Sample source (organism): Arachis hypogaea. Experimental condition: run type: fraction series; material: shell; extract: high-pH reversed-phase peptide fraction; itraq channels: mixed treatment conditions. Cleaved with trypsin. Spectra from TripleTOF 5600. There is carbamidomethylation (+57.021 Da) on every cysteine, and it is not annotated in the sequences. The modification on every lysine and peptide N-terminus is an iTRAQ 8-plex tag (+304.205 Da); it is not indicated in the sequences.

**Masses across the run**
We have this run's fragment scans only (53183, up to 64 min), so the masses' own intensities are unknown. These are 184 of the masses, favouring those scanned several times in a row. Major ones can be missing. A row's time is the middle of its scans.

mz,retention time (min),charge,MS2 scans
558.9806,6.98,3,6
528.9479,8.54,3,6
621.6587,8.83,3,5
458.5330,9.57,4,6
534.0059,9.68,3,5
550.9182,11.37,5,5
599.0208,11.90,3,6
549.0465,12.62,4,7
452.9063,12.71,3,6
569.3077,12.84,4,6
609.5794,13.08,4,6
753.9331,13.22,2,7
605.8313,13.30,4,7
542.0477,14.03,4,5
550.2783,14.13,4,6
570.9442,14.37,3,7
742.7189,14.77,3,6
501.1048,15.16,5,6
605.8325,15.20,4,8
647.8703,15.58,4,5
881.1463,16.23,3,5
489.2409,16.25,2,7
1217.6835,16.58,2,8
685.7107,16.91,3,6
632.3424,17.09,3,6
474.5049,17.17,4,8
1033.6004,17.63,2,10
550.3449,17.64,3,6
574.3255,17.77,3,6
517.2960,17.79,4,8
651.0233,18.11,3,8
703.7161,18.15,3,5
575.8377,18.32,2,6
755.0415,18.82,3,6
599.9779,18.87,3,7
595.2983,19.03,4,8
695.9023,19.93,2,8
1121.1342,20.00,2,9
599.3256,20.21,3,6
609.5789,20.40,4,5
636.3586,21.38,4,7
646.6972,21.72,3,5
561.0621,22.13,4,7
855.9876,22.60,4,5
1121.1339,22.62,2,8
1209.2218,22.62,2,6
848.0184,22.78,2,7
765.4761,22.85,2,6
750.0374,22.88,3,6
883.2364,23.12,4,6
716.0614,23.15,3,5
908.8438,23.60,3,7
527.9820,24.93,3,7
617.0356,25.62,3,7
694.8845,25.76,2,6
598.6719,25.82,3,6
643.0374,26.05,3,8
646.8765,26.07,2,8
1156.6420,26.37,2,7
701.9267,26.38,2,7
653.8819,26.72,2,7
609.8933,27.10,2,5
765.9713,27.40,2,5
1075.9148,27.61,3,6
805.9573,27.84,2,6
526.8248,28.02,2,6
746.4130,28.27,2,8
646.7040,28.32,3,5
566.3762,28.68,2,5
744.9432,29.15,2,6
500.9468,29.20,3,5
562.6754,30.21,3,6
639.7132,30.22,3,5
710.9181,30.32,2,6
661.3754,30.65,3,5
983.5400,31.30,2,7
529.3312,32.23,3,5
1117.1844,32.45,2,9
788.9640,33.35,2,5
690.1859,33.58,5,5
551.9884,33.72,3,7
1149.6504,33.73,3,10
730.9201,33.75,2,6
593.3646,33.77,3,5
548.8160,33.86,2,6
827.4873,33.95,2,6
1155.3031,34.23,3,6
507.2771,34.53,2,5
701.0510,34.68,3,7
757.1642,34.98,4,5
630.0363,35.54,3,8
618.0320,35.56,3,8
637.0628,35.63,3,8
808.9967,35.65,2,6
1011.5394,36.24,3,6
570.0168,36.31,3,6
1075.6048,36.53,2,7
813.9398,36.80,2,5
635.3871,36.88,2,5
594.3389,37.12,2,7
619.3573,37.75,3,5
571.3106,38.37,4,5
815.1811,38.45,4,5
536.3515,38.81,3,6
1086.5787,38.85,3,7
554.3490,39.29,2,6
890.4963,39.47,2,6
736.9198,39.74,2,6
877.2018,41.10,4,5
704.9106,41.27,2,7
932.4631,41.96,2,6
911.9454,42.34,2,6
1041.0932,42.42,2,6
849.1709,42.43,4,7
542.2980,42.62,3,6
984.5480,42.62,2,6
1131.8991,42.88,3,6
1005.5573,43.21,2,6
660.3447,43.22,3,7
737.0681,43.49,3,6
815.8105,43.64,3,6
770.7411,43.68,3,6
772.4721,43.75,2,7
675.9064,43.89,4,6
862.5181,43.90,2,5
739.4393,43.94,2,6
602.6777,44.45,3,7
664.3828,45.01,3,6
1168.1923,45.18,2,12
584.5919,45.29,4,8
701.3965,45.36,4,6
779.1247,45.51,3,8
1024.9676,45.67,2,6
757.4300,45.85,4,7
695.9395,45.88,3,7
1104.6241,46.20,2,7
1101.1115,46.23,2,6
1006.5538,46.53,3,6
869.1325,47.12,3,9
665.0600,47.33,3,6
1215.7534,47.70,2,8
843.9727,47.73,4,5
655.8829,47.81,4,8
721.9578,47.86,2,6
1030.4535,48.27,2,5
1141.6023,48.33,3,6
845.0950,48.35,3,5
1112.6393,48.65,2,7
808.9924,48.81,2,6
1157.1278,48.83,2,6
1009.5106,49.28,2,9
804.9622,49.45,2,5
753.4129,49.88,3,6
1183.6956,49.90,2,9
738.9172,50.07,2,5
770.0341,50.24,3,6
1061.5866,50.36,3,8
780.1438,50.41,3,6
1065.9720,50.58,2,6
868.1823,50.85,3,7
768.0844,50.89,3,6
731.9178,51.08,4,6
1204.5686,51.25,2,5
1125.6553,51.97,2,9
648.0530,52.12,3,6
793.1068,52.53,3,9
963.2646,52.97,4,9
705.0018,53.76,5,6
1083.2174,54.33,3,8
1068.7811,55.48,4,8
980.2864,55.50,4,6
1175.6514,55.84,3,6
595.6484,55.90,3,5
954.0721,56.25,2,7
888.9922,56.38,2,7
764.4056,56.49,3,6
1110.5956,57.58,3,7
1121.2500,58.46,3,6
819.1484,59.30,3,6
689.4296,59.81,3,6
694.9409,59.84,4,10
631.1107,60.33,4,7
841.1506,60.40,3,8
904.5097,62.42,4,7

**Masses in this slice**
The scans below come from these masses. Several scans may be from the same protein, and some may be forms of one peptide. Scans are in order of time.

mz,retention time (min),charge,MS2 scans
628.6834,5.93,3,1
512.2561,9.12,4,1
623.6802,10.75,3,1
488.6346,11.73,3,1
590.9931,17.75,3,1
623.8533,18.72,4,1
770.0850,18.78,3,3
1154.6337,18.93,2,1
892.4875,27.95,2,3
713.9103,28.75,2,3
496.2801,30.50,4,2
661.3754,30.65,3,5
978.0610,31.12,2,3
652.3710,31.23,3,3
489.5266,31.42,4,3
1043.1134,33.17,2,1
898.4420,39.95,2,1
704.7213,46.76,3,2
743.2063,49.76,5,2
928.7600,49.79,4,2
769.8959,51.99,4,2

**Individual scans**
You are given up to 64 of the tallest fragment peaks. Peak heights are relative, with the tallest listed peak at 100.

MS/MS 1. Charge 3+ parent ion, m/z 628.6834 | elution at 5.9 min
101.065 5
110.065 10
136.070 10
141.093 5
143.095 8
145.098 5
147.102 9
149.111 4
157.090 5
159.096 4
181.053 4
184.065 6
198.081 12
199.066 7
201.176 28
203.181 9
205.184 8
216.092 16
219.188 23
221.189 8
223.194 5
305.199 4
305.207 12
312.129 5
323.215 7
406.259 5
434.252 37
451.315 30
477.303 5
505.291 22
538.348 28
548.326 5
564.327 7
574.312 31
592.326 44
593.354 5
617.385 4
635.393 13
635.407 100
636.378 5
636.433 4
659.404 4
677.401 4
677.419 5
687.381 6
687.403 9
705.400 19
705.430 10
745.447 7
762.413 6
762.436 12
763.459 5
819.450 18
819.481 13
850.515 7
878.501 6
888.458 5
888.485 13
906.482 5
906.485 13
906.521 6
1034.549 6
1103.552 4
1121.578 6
Identified fragments:
635.407	y_3
592.326	b_3
434.252	b_1
574.312	b_3-H2O
451.315	y_1
538.348	y_2
505.291	b_2
705.400	b_4
819.450	b_6
906.485	b_7
888.485	b_7-H2O
762.436	b_5
687.403	b_4-H2O
564.327	a_3
745.447	y_4-H2O
1121.578	b_9
1034.549	b_8
763.459	y_4
477.303	a_2
406.259	a_1
1103.552	b_9-H2O
617.385	y_3-H2O
Call: EASLGGSQSQPSK (firm)
Protein: GBF-interacting protein 1 N-terminal domain-containing protein (Ahy_B03g061645, A0A444ZRL1)

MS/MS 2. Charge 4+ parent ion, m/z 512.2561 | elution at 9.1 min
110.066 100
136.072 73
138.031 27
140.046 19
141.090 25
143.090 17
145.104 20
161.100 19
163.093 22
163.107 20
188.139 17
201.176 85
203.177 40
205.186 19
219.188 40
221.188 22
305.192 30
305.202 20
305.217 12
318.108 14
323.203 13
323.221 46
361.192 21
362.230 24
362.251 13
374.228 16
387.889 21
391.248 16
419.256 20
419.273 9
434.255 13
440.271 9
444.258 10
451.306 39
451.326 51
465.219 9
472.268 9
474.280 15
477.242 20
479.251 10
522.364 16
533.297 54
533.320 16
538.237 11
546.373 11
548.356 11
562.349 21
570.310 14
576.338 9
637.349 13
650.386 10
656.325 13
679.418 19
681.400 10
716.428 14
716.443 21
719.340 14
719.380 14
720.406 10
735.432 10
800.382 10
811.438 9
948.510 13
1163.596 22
Identified fragments:
533.297	b_3
451.326	y_1
362.230	b_1
562.349	y_2-NH3
716.443	y_3
419.256	b_2
Call: GGNADYAMDMHQK (good)
Protein: NOT2/NOT3/NOT5 C-terminal domain-containing protein (Ahy_A03g016805, A0A445E4I5)

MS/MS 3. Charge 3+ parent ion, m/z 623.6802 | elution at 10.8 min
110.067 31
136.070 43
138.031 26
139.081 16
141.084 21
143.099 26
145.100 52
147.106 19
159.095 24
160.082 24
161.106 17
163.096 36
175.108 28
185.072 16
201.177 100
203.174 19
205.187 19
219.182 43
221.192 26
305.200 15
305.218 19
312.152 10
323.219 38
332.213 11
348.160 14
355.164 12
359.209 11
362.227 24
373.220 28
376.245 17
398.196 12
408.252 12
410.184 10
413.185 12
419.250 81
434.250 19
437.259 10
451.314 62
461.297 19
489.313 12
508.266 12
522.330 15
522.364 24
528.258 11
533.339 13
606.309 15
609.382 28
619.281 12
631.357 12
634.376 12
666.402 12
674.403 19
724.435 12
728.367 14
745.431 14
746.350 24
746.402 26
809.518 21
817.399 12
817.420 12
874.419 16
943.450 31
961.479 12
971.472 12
Identified fragments:
419.250	b_1
451.314	y_1
943.450	b_7-H2O
609.382	y_3
746.350	b_4
522.364	y_2
809.518	y_5
874.419	b_6
305.200	y_3 2+
817.399	b_5
Call: NPDN(deam)AGSVSLSAK (good)
Protein: GBF-interacting protein 1 N-terminal domain-containing protein (Ahy_B03g061645, A0A444ZRL1)

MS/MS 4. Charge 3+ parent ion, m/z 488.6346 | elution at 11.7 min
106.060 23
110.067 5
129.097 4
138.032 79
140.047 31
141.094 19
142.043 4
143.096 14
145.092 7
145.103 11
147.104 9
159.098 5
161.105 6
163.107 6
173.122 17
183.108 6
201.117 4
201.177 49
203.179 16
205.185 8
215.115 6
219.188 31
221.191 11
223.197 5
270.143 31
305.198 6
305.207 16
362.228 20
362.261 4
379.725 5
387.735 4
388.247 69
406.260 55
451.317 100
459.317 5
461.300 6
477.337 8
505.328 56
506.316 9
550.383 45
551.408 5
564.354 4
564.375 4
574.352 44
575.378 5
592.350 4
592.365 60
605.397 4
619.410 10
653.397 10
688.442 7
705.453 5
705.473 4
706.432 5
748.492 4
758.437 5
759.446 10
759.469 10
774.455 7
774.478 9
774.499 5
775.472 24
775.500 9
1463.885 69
Identified fragments: no ion series assigned
Call: unknown

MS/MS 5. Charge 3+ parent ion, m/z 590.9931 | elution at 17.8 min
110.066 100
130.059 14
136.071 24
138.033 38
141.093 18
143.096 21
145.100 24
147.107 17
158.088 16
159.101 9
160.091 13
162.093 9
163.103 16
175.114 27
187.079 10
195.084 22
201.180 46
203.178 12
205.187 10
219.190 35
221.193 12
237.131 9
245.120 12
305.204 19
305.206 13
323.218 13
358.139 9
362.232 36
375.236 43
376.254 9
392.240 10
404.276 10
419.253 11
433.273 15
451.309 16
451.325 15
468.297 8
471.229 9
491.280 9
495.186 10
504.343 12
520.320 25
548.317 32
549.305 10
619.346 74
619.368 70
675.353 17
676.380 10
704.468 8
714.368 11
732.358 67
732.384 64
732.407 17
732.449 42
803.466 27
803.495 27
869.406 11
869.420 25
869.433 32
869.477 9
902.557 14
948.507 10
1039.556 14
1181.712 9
Identified fragments:
619.346	b_3
732.358	y_8
375.236	y_3
732.449	b_4
362.232	b_1
548.317	b_2
803.466	b_5
869.420	y_9
520.320	a_2
675.353	y_7
902.557	b_6
Call: GWAIAVHGGAGDISR (firm)
Protein: beta-aspartyl-peptidase (Ahy_B01g056586, A0A445AZ63)

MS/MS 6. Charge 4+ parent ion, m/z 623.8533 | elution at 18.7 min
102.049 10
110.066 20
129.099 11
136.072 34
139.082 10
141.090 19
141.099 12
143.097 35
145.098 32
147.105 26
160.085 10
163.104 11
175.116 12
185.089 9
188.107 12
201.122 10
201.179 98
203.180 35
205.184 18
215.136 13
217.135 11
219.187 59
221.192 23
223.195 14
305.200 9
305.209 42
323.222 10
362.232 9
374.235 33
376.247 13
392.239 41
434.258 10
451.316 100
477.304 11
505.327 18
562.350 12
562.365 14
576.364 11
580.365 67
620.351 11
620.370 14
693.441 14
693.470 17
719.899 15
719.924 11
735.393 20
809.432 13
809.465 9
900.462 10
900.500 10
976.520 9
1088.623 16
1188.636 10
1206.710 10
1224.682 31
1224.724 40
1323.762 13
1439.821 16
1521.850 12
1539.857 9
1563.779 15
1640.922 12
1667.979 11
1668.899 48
Identified fragments:
451.316	y_1
580.365	y_2
1668.899	b_10
305.209	tag ion
392.239	b_1
1224.724	b_6
735.393	b_4
505.327	b_2
719.899	b_8 2+
693.441	y_3
1323.762	b_7
562.350	y_2-H2O
1521.850	b_9-H2O
620.351	b_3
1206.710	b_6-H2O
900.462	b_11 2+
1539.857	b_9
Call: SIDDGKVDTEMLEK (firm)
Protein: PWWP domain-containing protein (Ahy_B09g098359, A0A444XR19)

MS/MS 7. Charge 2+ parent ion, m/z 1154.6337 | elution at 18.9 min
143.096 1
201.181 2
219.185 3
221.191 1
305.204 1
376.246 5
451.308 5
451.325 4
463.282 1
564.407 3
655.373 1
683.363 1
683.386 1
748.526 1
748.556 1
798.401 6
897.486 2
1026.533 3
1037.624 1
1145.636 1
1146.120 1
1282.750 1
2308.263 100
Identified fragments:
798.401	b_5
376.246	b_1
451.325	y_1
564.407	y_2
748.526	y_4
463.282	b_2
683.363	b_4
655.373	a_4
1146.120	precursor-NH3 2+
1037.624	y_7
Call: ASGYDVESSASSDAILK (firm)
Protein: Sulfurtransferase (Ahy_B08g090687, A0A444Y0H7)

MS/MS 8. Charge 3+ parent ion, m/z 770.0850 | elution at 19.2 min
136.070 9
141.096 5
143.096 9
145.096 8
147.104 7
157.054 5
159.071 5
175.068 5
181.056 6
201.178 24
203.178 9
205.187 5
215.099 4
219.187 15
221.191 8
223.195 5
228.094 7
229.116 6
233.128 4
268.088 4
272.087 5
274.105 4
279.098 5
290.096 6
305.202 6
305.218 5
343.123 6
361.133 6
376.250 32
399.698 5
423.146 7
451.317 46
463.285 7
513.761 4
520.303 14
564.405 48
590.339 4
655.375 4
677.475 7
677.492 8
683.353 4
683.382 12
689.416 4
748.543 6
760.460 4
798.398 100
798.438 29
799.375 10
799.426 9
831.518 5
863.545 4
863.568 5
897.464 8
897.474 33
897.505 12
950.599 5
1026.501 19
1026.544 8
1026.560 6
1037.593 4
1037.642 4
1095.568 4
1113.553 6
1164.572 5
The same neutral mass as scan 7, in a different charge state and at about the same time. The peaks in common include that scan's b_1, b_2, b_4, b_5, y_1 and y_2.
Identified fragments:
798.398	b_5
564.405	y_2
451.317	y_1
376.250	b_1
1026.501	b_7
520.303	b_3
677.492	y_3
897.464	b_6
463.285	b_2
290.096	internal SSD
361.133	internal ASSD
1113.553	b_8
950.599	y_6
279.098	internal YD
272.087	internal SSD-H2O
863.545	y_5
683.353	b_4
274.105	internal SDA
655.375	a_4
Call: ASGYDVESSASSDAILK (firm)
Protein: Sulfurtransferase (Ahy_B08g090687, A0A444Y0H7)

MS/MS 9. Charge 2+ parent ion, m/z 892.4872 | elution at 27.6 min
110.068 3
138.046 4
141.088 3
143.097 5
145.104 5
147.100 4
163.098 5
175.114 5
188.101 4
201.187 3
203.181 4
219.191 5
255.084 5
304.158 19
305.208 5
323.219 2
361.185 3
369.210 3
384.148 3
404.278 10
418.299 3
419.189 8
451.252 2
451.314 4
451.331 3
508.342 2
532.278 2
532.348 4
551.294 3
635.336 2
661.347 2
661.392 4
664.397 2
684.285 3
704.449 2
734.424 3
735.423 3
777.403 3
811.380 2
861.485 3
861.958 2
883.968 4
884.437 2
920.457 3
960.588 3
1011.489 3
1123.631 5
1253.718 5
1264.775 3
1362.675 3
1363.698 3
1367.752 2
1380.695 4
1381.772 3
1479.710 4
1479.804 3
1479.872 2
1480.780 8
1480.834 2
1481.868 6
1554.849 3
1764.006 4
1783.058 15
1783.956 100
Identified fragments:
304.158	y_2
404.278	b_1
1480.780	b_10
419.189	y_3
1123.631	b_7
883.968	precursor-NH3 2+
661.392	b_3
532.348	b_2
861.485	b_5
1362.675	y_11-H2O
532.278	y_4
Call: VQELSVYEIN(deam)ER (firm)
Protein: allene-oxide cyclase (Ahy_B10g105960, A0A444X9B6)

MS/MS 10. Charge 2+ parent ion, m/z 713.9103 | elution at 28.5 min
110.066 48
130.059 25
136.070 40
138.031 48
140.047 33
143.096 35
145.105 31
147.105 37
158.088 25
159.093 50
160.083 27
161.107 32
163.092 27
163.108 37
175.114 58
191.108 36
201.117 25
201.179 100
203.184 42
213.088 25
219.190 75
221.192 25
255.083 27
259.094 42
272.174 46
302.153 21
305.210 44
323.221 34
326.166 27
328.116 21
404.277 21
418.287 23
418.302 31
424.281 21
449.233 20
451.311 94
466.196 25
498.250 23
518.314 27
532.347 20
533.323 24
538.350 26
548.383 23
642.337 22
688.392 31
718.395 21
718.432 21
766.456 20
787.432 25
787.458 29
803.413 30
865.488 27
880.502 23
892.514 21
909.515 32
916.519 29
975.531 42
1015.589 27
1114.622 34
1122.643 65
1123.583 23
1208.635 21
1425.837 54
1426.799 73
Identified fragments:
1426.799	precursor
272.174	y_2
975.531	y_9
909.515	b_6
518.314	y_4
424.281	a_1
Call: FGSEAIFVPR (fair)
Protein: carotenoid 9,10-dioxygenase (Ahy_A08g040377, A0A445BZR5), if the peptide is right

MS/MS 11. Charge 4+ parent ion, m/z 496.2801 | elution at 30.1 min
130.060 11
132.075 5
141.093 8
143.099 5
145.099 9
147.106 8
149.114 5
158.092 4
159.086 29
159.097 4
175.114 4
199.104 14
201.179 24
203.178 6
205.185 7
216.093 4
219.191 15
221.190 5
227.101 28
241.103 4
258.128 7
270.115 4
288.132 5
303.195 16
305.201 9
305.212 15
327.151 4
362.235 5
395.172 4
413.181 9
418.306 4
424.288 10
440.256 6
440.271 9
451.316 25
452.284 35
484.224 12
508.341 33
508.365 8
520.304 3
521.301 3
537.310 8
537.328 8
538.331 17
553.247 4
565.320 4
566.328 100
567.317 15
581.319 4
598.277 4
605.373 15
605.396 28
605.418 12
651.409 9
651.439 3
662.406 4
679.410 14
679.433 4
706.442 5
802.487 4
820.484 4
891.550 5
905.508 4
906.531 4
Identified fragments:
566.328	b_2
452.284	b_1
508.341	y_2
605.396	y_3
451.316	y_1
538.331	a_2
303.195	y_3 2+
305.212	tag ion
679.410	b_3
424.288	a_1
651.409	a_3
413.181	internal PEW
706.442	y_4
395.172	internal PEW-H2O
820.484	y_5
905.508	b_5
Call: FNIPEWANTPGK (firm)
Protein: Uncharacterized protein (Ahy_B05g074259, A0A444YYC7)

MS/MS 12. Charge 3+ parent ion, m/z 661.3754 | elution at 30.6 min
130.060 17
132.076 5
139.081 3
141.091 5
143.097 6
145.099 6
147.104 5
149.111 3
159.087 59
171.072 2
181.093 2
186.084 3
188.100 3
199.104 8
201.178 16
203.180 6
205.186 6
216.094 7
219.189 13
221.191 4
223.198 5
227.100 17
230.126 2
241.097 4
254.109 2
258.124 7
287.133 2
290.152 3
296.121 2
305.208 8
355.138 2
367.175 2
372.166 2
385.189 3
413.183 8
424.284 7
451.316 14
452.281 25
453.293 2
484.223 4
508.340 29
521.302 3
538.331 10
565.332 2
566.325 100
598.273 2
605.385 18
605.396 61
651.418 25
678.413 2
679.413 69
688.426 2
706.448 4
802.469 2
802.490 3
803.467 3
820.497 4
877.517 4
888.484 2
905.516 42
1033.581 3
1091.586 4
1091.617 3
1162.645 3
The same neutral mass as scan 11, at another charge. The peaks in common include scan 11's b_2, b_3, b_5, y_1, y_2, y_3, y_4 and y_5.
Identified fragments:
566.325	b_2
679.413	b_3
605.396	y_3
905.516	b_5
508.340	y_2
651.418	a_3
452.281	b_1
451.316	y_1
538.331	a_2
413.183	internal PEW
258.124	internal WA
424.284	a_1
820.497	y_5
706.448	y_4
877.517	a_5
484.223	internal PEWA
1091.586	b_6
803.467	y_5-NH3
688.426	y_4-H2O
372.166	internal WAN
802.469	y_5-H2O
888.484	b_5-NH3
Call: FNIPEWANTPGK (firm)
Protein: Uncharacterized protein (Ahy_B05g074259, A0A444YYC7)

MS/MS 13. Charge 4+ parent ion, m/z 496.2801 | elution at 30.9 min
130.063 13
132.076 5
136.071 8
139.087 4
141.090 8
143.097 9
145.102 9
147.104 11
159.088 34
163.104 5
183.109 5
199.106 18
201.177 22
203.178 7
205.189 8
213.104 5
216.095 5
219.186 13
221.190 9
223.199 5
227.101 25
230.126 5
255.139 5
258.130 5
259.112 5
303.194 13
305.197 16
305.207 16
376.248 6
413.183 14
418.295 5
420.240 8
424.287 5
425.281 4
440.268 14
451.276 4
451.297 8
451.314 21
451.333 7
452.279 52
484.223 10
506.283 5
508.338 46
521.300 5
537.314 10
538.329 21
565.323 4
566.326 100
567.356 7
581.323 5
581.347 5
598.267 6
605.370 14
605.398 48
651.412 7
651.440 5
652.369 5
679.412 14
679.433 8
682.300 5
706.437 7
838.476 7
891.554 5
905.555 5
The same precursor as scan 11. The peaks in common include that scan's b_1, b_2, b_3, y_1, y_2, y_3 and y_4.
Identified fragments:
566.326	b_2
452.279	b_1
605.398	y_3
508.338	y_2
227.101	internal PE
451.314	y_1
538.329	a_2
199.106	internal TP
413.183	internal PEW
679.412	b_3
706.437	y_4
651.412	a_3
216.095	internal NT
424.287	a_1
Call: FNIPEWANTPGK (firm)
Protein: Uncharacterized protein (Ahy_B05g074259, A0A444YYC7)

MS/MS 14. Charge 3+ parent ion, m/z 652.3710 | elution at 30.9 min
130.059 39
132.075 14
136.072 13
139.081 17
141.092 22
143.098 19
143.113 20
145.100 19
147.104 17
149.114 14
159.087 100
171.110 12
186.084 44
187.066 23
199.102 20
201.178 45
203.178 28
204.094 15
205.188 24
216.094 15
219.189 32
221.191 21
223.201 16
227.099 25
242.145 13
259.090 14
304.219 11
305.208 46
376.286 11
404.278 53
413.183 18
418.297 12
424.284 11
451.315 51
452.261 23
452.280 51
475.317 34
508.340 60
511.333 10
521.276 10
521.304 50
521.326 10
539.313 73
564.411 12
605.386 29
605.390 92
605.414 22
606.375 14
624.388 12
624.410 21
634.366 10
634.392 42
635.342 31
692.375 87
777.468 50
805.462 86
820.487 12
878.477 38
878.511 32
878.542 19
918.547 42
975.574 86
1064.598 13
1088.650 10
Identified fragments:
605.390	y_3
539.313	b_2
508.340	y_2
452.280	b_1
451.315	y_1
521.304	b_2-H2O
634.392	b_3-H2O
878.477	b_5
624.410	a_3
413.183	internal PEW
820.487	y_5
424.284	a_1
Call: FSIPEWANTPGK (firm)
Protein: a variant or close relative of Uncharacterized protein (Ahy_B05g074259, A0A444YYC7)

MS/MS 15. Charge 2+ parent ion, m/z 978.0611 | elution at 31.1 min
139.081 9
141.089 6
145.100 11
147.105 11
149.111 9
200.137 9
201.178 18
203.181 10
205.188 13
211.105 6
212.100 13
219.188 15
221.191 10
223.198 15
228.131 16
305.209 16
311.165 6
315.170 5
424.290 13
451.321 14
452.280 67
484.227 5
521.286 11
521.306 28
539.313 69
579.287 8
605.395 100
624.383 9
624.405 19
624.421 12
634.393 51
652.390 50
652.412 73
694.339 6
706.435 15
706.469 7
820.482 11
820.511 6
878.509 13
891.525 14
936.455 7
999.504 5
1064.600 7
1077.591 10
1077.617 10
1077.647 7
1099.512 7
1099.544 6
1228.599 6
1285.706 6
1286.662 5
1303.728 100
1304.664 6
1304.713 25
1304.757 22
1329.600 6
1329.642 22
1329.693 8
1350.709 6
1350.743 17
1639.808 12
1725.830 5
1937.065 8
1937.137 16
Same neutral mass as scan 14, at another charge and at about the same time. Recurring here: scan 14's b_1, b_2, y_1, y_3 and y_5.
Identified fragments:
605.395	y_3
539.313	b_2
452.280	b_1
634.393	b_3-H2O
652.390	b_3
521.306	b_2-H2O
624.405	a_3
706.435	y_4
891.525	y_6
451.321	y_1
424.290	a_1
878.509	b_5
820.482	y_5
1077.591	y_7
1285.706	y_9-H2O
1350.709	b_9
1286.662	y_9-NH3
Call: FSIPEWANTPGK (firm)
Protein: a variant or close relative of Uncharacterized protein (Ahy_B05g074259, A0A444YYC7)

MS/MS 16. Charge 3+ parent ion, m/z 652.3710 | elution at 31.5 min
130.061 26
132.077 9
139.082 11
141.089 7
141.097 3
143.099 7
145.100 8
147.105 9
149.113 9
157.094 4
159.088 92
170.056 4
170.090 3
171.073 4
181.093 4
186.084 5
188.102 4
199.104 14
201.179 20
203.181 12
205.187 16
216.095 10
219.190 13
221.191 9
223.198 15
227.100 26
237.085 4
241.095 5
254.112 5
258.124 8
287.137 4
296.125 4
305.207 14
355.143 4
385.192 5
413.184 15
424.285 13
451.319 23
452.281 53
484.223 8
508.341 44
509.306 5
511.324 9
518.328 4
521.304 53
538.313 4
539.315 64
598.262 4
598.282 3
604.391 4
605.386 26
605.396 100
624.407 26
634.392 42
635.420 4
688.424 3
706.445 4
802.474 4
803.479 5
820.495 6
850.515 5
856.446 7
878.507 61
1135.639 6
The same precursor as scan 14. The peaks in common include that scan's b_1, b_2, y_1, y_2, y_3 and y_5.
Identified fragments:
605.396	y_3
539.315	b_2
878.507	b_5
521.304	b_2-H2O
452.281	b_1
508.341	y_2
634.392	b_3-H2O
624.407	a_3
451.319	y_1
413.184	internal PEW
424.285	a_1
511.324	a_2
258.124	internal WA
484.223	internal PEWA
820.495	y_5
598.262	internal PEWAN
287.137	internal ANT
706.445	y_4
802.474	y_5-H2O
688.424	y_4-H2O
Call: FSIPEWANTPGK (firm)
Protein: a variant or close relative of Uncharacterized protein (Ahy_B05g074259, A0A444YYC7)

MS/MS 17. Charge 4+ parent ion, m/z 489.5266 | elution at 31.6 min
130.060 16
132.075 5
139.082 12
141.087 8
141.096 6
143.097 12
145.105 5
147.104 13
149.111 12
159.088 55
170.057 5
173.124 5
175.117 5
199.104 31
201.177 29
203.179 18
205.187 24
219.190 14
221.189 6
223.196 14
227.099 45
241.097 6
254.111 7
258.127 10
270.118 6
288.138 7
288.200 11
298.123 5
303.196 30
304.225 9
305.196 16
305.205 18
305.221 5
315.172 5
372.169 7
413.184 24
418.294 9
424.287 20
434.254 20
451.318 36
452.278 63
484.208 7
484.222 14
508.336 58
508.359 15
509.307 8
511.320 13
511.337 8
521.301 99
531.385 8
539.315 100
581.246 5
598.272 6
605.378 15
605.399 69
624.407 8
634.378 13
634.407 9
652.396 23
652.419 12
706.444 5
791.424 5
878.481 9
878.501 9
Same neutral mass as scan 14, in a different charge state. Recurring here: scan 14's b_1, b_2, y_1, y_2 and y_3.
Identified fragments:
539.315	b_2
521.301	b_2-H2O
605.399	y_3
452.278	b_1
508.336	y_2
451.318	y_1
303.196	y_3 2+
413.184	internal PEW
652.396	b_3
424.287	a_1
484.222	internal PEWA
511.320	a_2
634.378	b_3-H2O
878.501	b_5
624.407	a_3
372.169	internal WAN
706.444	y_4
Call: FSIPEWANTPGK (firm)
Protein: a variant or close relative of Uncharacterized protein (Ahy_B05g074259, A0A444YYC7)

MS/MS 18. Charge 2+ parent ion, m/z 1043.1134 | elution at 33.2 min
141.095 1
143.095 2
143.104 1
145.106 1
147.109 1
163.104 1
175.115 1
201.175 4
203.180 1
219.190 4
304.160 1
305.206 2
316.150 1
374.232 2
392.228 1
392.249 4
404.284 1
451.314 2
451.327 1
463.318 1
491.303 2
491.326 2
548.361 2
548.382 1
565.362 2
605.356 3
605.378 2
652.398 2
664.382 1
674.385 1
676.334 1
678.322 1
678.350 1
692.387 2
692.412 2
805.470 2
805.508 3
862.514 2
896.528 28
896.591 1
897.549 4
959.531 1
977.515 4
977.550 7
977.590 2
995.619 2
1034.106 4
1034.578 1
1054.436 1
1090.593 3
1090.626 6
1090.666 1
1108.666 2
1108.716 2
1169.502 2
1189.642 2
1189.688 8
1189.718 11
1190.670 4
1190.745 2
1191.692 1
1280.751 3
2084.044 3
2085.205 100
Identified fragments:
896.528	y_5
1189.688	b_9
977.515	b_7
392.249	b_1
1034.106	precursor-H2O 2+
1090.593	b_8
605.356	b_3
805.470	b_5
491.303	b_2
1108.666	y_7
692.387	b_4
451.314	y_1
652.398	y_3
565.362	y_2
977.590	y_6-H2O
674.385	b_4-H2O
1090.666	y_7-H2O
463.318	a_2
1034.578	precursor-NH3 2+
Call: SVNSLGDLVPFSNK (firm)
Protein: allene-oxide cyclase (Ahy_B10g105960, A0A444X9B6)

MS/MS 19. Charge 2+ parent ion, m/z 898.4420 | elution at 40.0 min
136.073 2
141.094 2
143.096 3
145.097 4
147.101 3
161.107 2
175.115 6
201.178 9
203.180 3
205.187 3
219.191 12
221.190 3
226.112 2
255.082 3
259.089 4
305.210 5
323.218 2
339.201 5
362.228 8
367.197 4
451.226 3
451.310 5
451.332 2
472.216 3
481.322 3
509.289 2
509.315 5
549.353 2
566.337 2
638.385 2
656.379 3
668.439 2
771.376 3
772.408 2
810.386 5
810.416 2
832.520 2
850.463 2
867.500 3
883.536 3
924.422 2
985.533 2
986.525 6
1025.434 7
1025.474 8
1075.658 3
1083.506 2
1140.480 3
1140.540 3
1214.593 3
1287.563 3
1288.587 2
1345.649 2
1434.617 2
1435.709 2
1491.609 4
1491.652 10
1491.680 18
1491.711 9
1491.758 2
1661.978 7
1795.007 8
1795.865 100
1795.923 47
Identified fragments:
1795.865	precursor
362.228	b_1
1025.474	y_8
509.315	b_2
810.386	y_6
1287.563	y_10
656.379	b_3
481.322	a_2
1214.593	b_8
1140.480	y_9
451.226	y_3
924.422	y_7
1345.649	b_9
1434.617	y_11
Call: GFFDTNPMMFER (good)
Protein: GYF domain-containing protein (Ahy_B06g084684, A0A444YSH4)

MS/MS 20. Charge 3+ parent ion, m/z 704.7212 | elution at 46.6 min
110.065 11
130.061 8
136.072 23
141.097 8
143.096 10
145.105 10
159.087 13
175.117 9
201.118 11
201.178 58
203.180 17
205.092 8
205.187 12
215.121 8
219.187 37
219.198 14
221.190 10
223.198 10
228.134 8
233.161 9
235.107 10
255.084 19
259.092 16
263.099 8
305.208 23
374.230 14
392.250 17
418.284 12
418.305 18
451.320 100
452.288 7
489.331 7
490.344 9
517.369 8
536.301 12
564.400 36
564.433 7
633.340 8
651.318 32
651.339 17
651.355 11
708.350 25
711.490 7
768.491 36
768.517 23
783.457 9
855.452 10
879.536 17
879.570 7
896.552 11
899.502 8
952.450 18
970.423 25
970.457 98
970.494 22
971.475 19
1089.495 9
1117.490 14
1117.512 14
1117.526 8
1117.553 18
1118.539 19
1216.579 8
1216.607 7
Identified fragments:
451.320	y_1
970.457	b_7
768.491	y_4
564.400	y_2
651.318	b_4
708.350	b_5
952.450	b_7-H2O
392.250	b_1
879.536	y_5-NH3
1117.512	b_8
536.301	b_3
896.552	y_5
1216.579	b_9
Call: SGSN(deam)GFDFVQGFLK (firm)
Protein: cytokinin dehydrogenase (Ahy_A01g001621, A0A445ENX5)

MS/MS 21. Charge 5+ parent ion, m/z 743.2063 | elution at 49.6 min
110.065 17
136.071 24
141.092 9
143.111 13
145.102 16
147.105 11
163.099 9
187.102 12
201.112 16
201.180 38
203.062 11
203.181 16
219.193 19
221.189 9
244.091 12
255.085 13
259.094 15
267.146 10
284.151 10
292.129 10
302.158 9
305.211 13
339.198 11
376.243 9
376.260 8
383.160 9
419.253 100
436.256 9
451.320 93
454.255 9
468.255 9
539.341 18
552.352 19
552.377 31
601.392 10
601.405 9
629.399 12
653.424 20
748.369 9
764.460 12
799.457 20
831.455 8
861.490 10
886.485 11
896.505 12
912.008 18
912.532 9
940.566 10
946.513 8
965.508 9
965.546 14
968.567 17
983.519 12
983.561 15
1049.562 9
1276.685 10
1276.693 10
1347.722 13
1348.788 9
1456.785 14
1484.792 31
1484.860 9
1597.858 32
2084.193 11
Identified fragments:
419.253	b_1
451.320	y_1
1597.858	b_11
1484.792	b_10
653.424	y_3
912.008	b_14 2+
1456.785	a_10
1347.722	b_9
305.211	tag ion
764.460	y_4-NH3
629.399	b_3
983.519	y_6
896.505	y_5
886.485	b_5
1276.685	b_8
601.392	a_3
965.508	y_6-H2O
1049.562	b_6
Call: NPIQEYQVAHIPGALFFDVDGISDQTTK (good)
Protein: Sulfurtransferase (Ahy_B08g090687, A0A444Y0H7)

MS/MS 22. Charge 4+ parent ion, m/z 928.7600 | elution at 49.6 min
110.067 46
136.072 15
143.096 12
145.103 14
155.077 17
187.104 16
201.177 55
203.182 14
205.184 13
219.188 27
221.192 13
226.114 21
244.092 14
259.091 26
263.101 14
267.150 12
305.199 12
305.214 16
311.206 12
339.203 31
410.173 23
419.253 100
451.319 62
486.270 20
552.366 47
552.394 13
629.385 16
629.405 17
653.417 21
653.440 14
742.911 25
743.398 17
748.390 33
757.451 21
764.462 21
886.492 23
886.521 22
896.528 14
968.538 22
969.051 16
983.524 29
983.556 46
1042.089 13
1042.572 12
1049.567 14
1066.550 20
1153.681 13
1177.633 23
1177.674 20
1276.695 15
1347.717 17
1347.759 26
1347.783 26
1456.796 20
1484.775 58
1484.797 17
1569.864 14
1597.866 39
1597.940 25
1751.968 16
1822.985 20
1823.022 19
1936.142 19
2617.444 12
Same neutral mass as scan 21, at another charge and at about the same time. Shared peaks include that scan's b_6, b_8, b_9, b_10, b_11, y_1, y_3 and y_6.
Identified fragments:
419.253	b_1
451.319	y_1
1484.775	b_10
552.366	y_2
1597.866	b_11
339.203	internal PIQ
983.524	y_6
1177.633	b_7
410.173	internal FFD
886.492	b_5
968.538	b_15 2+
653.417	y_3
757.451	b_4
486.270	internal PGALF
1822.985	b_14
1347.717	b_9
305.214	tag ion
1751.968	b_13
629.385	b_3
1276.695	b_8
1569.864	a_11
1049.567	b_6
Call: NPIQEYQVAHIPGALFFDVDGISDQTTK (firm)
Protein: Sulfurtransferase (Ahy_B08g090687, A0A444Y0H7)

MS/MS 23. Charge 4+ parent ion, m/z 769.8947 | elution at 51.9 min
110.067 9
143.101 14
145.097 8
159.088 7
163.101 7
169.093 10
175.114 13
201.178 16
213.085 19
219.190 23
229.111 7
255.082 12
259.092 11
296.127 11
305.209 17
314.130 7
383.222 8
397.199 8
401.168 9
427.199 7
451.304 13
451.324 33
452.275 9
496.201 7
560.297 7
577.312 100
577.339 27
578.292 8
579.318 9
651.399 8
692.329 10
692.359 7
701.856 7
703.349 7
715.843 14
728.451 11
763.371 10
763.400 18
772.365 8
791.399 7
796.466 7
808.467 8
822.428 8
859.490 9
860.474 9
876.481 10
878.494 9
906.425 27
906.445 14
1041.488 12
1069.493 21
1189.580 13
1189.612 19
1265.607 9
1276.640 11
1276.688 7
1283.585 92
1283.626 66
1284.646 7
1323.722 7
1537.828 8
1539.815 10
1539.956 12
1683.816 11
Identified fragments:
577.312	y_5
1283.585	b_8
906.425	b_5
1069.493	b_6
763.400	a_4
715.843	b_9 2+
1189.580	y_11
1041.488	b_16-H2O 2+
1683.816	b_12-H2O
1276.640	y_12
692.329	y_6
763.371	y_7
452.275	b_1
401.168	internal SPDT
772.365	b_10 2+
791.399	b_4
Call: FHSDDYVDFLASVSPDTLADPAFSR (firm)
Protein: Histone deacetylase (Ahy_A01g002210, A0A445EQI2)

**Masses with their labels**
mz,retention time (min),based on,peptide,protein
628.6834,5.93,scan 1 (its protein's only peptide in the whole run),EASLGGSQSQPSK,GBF-interacting protein 1 N-terminal domain-containing protein (A0A444ZRL1) (rests on one peptide)
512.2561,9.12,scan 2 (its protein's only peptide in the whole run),GGNADYAMDMHQK,NOT2/NOT3/NOT5 C-terminal domain-containing protein (A0A445E4I5) (rests on one peptide)
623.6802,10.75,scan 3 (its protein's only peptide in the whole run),NPDN(deam)AGSVSLSAK,GBF-interacting protein 1 N-terminal domain-containing protein (A0A444ZRL1) (rests on one peptide)
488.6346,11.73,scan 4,not assigned,-
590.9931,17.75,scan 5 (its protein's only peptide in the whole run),GWAIAVHGGAGDISR,beta-aspartyl-peptidase (A0A445AZ63) (rests on one peptide)
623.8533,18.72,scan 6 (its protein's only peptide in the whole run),SIDDGKVDTEMLEK,PWWP domain-containing protein (A0A444XR19) (rests on one peptide)
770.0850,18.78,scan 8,ASGYDVESSASSDAILK,Sulfurtransferase (A0A444Y0H7)
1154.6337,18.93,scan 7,ASGYDVESSASSDAILK,Sulfurtransferase (A0A444Y0H7)
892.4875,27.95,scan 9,VQELSVYEIN(deam)ER,allene-oxide cyclase (A0A444X9B6)
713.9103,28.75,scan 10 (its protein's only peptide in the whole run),FGSEAIFVPR (uncertain),"carotenoid 9,10-dioxygenase (A0A445BZR5), if the peptide is right (rests on one peptide)"
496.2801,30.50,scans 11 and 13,FNIPEWANTPGK,Uncharacterized protein (A0A444YYC7)
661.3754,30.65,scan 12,FNIPEWANTPGK,Uncharacterized protein (A0A444YYC7)
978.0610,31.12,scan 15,FSIPEWANTPGK,a variant or close relative of Uncharacterized protein (A0A444YYC7)
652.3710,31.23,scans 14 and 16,FSIPEWANTPGK,a variant or close relative of Uncharacterized protein (A0A444YYC7)
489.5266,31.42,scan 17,FSIPEWANTPGK,a variant or close relative of Uncharacterized protein (A0A444YYC7)
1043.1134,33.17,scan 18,SVNSLGDLVPFSNK,allene-oxide cyclase (A0A444X9B6)
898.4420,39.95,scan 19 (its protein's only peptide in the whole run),GFFDTNPMMFER,GYF domain-containing protein (A0A444YSH4) (rests on one peptide)
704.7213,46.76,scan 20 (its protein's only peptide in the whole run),SGSN(deam)GFDFVQGFLK,cytokinin dehydrogenase (A0A445ENX5) (rests on one peptide)
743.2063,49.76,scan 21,NPIQEYQVAHIPGALFFDVDGISDQTTK,Sulfurtransferase (A0A444Y0H7)
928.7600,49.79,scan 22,NPIQEYQVAHIPGALFFDVDGISDQTTK,Sulfurtransferase (A0A444Y0H7)
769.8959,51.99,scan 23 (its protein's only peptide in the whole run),FHSDDYVDFLASVSPDTLADPAFSR,Histone deacetylase (A0A445EQI2) (rests on one peptide)

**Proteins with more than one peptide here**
- Scans 1 and 3: 2 peptides of GBF-interacting protein 1 N-terminal domain-containing protein (Ahy_B03g061645, A0A444ZRL1). These scans cover residues 322-334 and 835-847 of its 857 residues.
- Scans 7, 8, 21 and 22: 2 peptides of Sulfurtransferase (Ahy_B08g090687, A0A444Y0H7). These scans cover residues 111-138 and 202-218 of its 462 residues.
- Scans 9 and 18: 2 peptides of allene-oxide cyclase (Ahy_B10g105960, A0A444X9B6). These scans cover residues 78-89 and 103-116 of its 249 residues.
- Scans 11, 12, 13, 14, 15, 16 and 17: 2 peptides of Uncharacterized protein (Ahy_B05g074259, A0A444YYC7) or of its close relatives.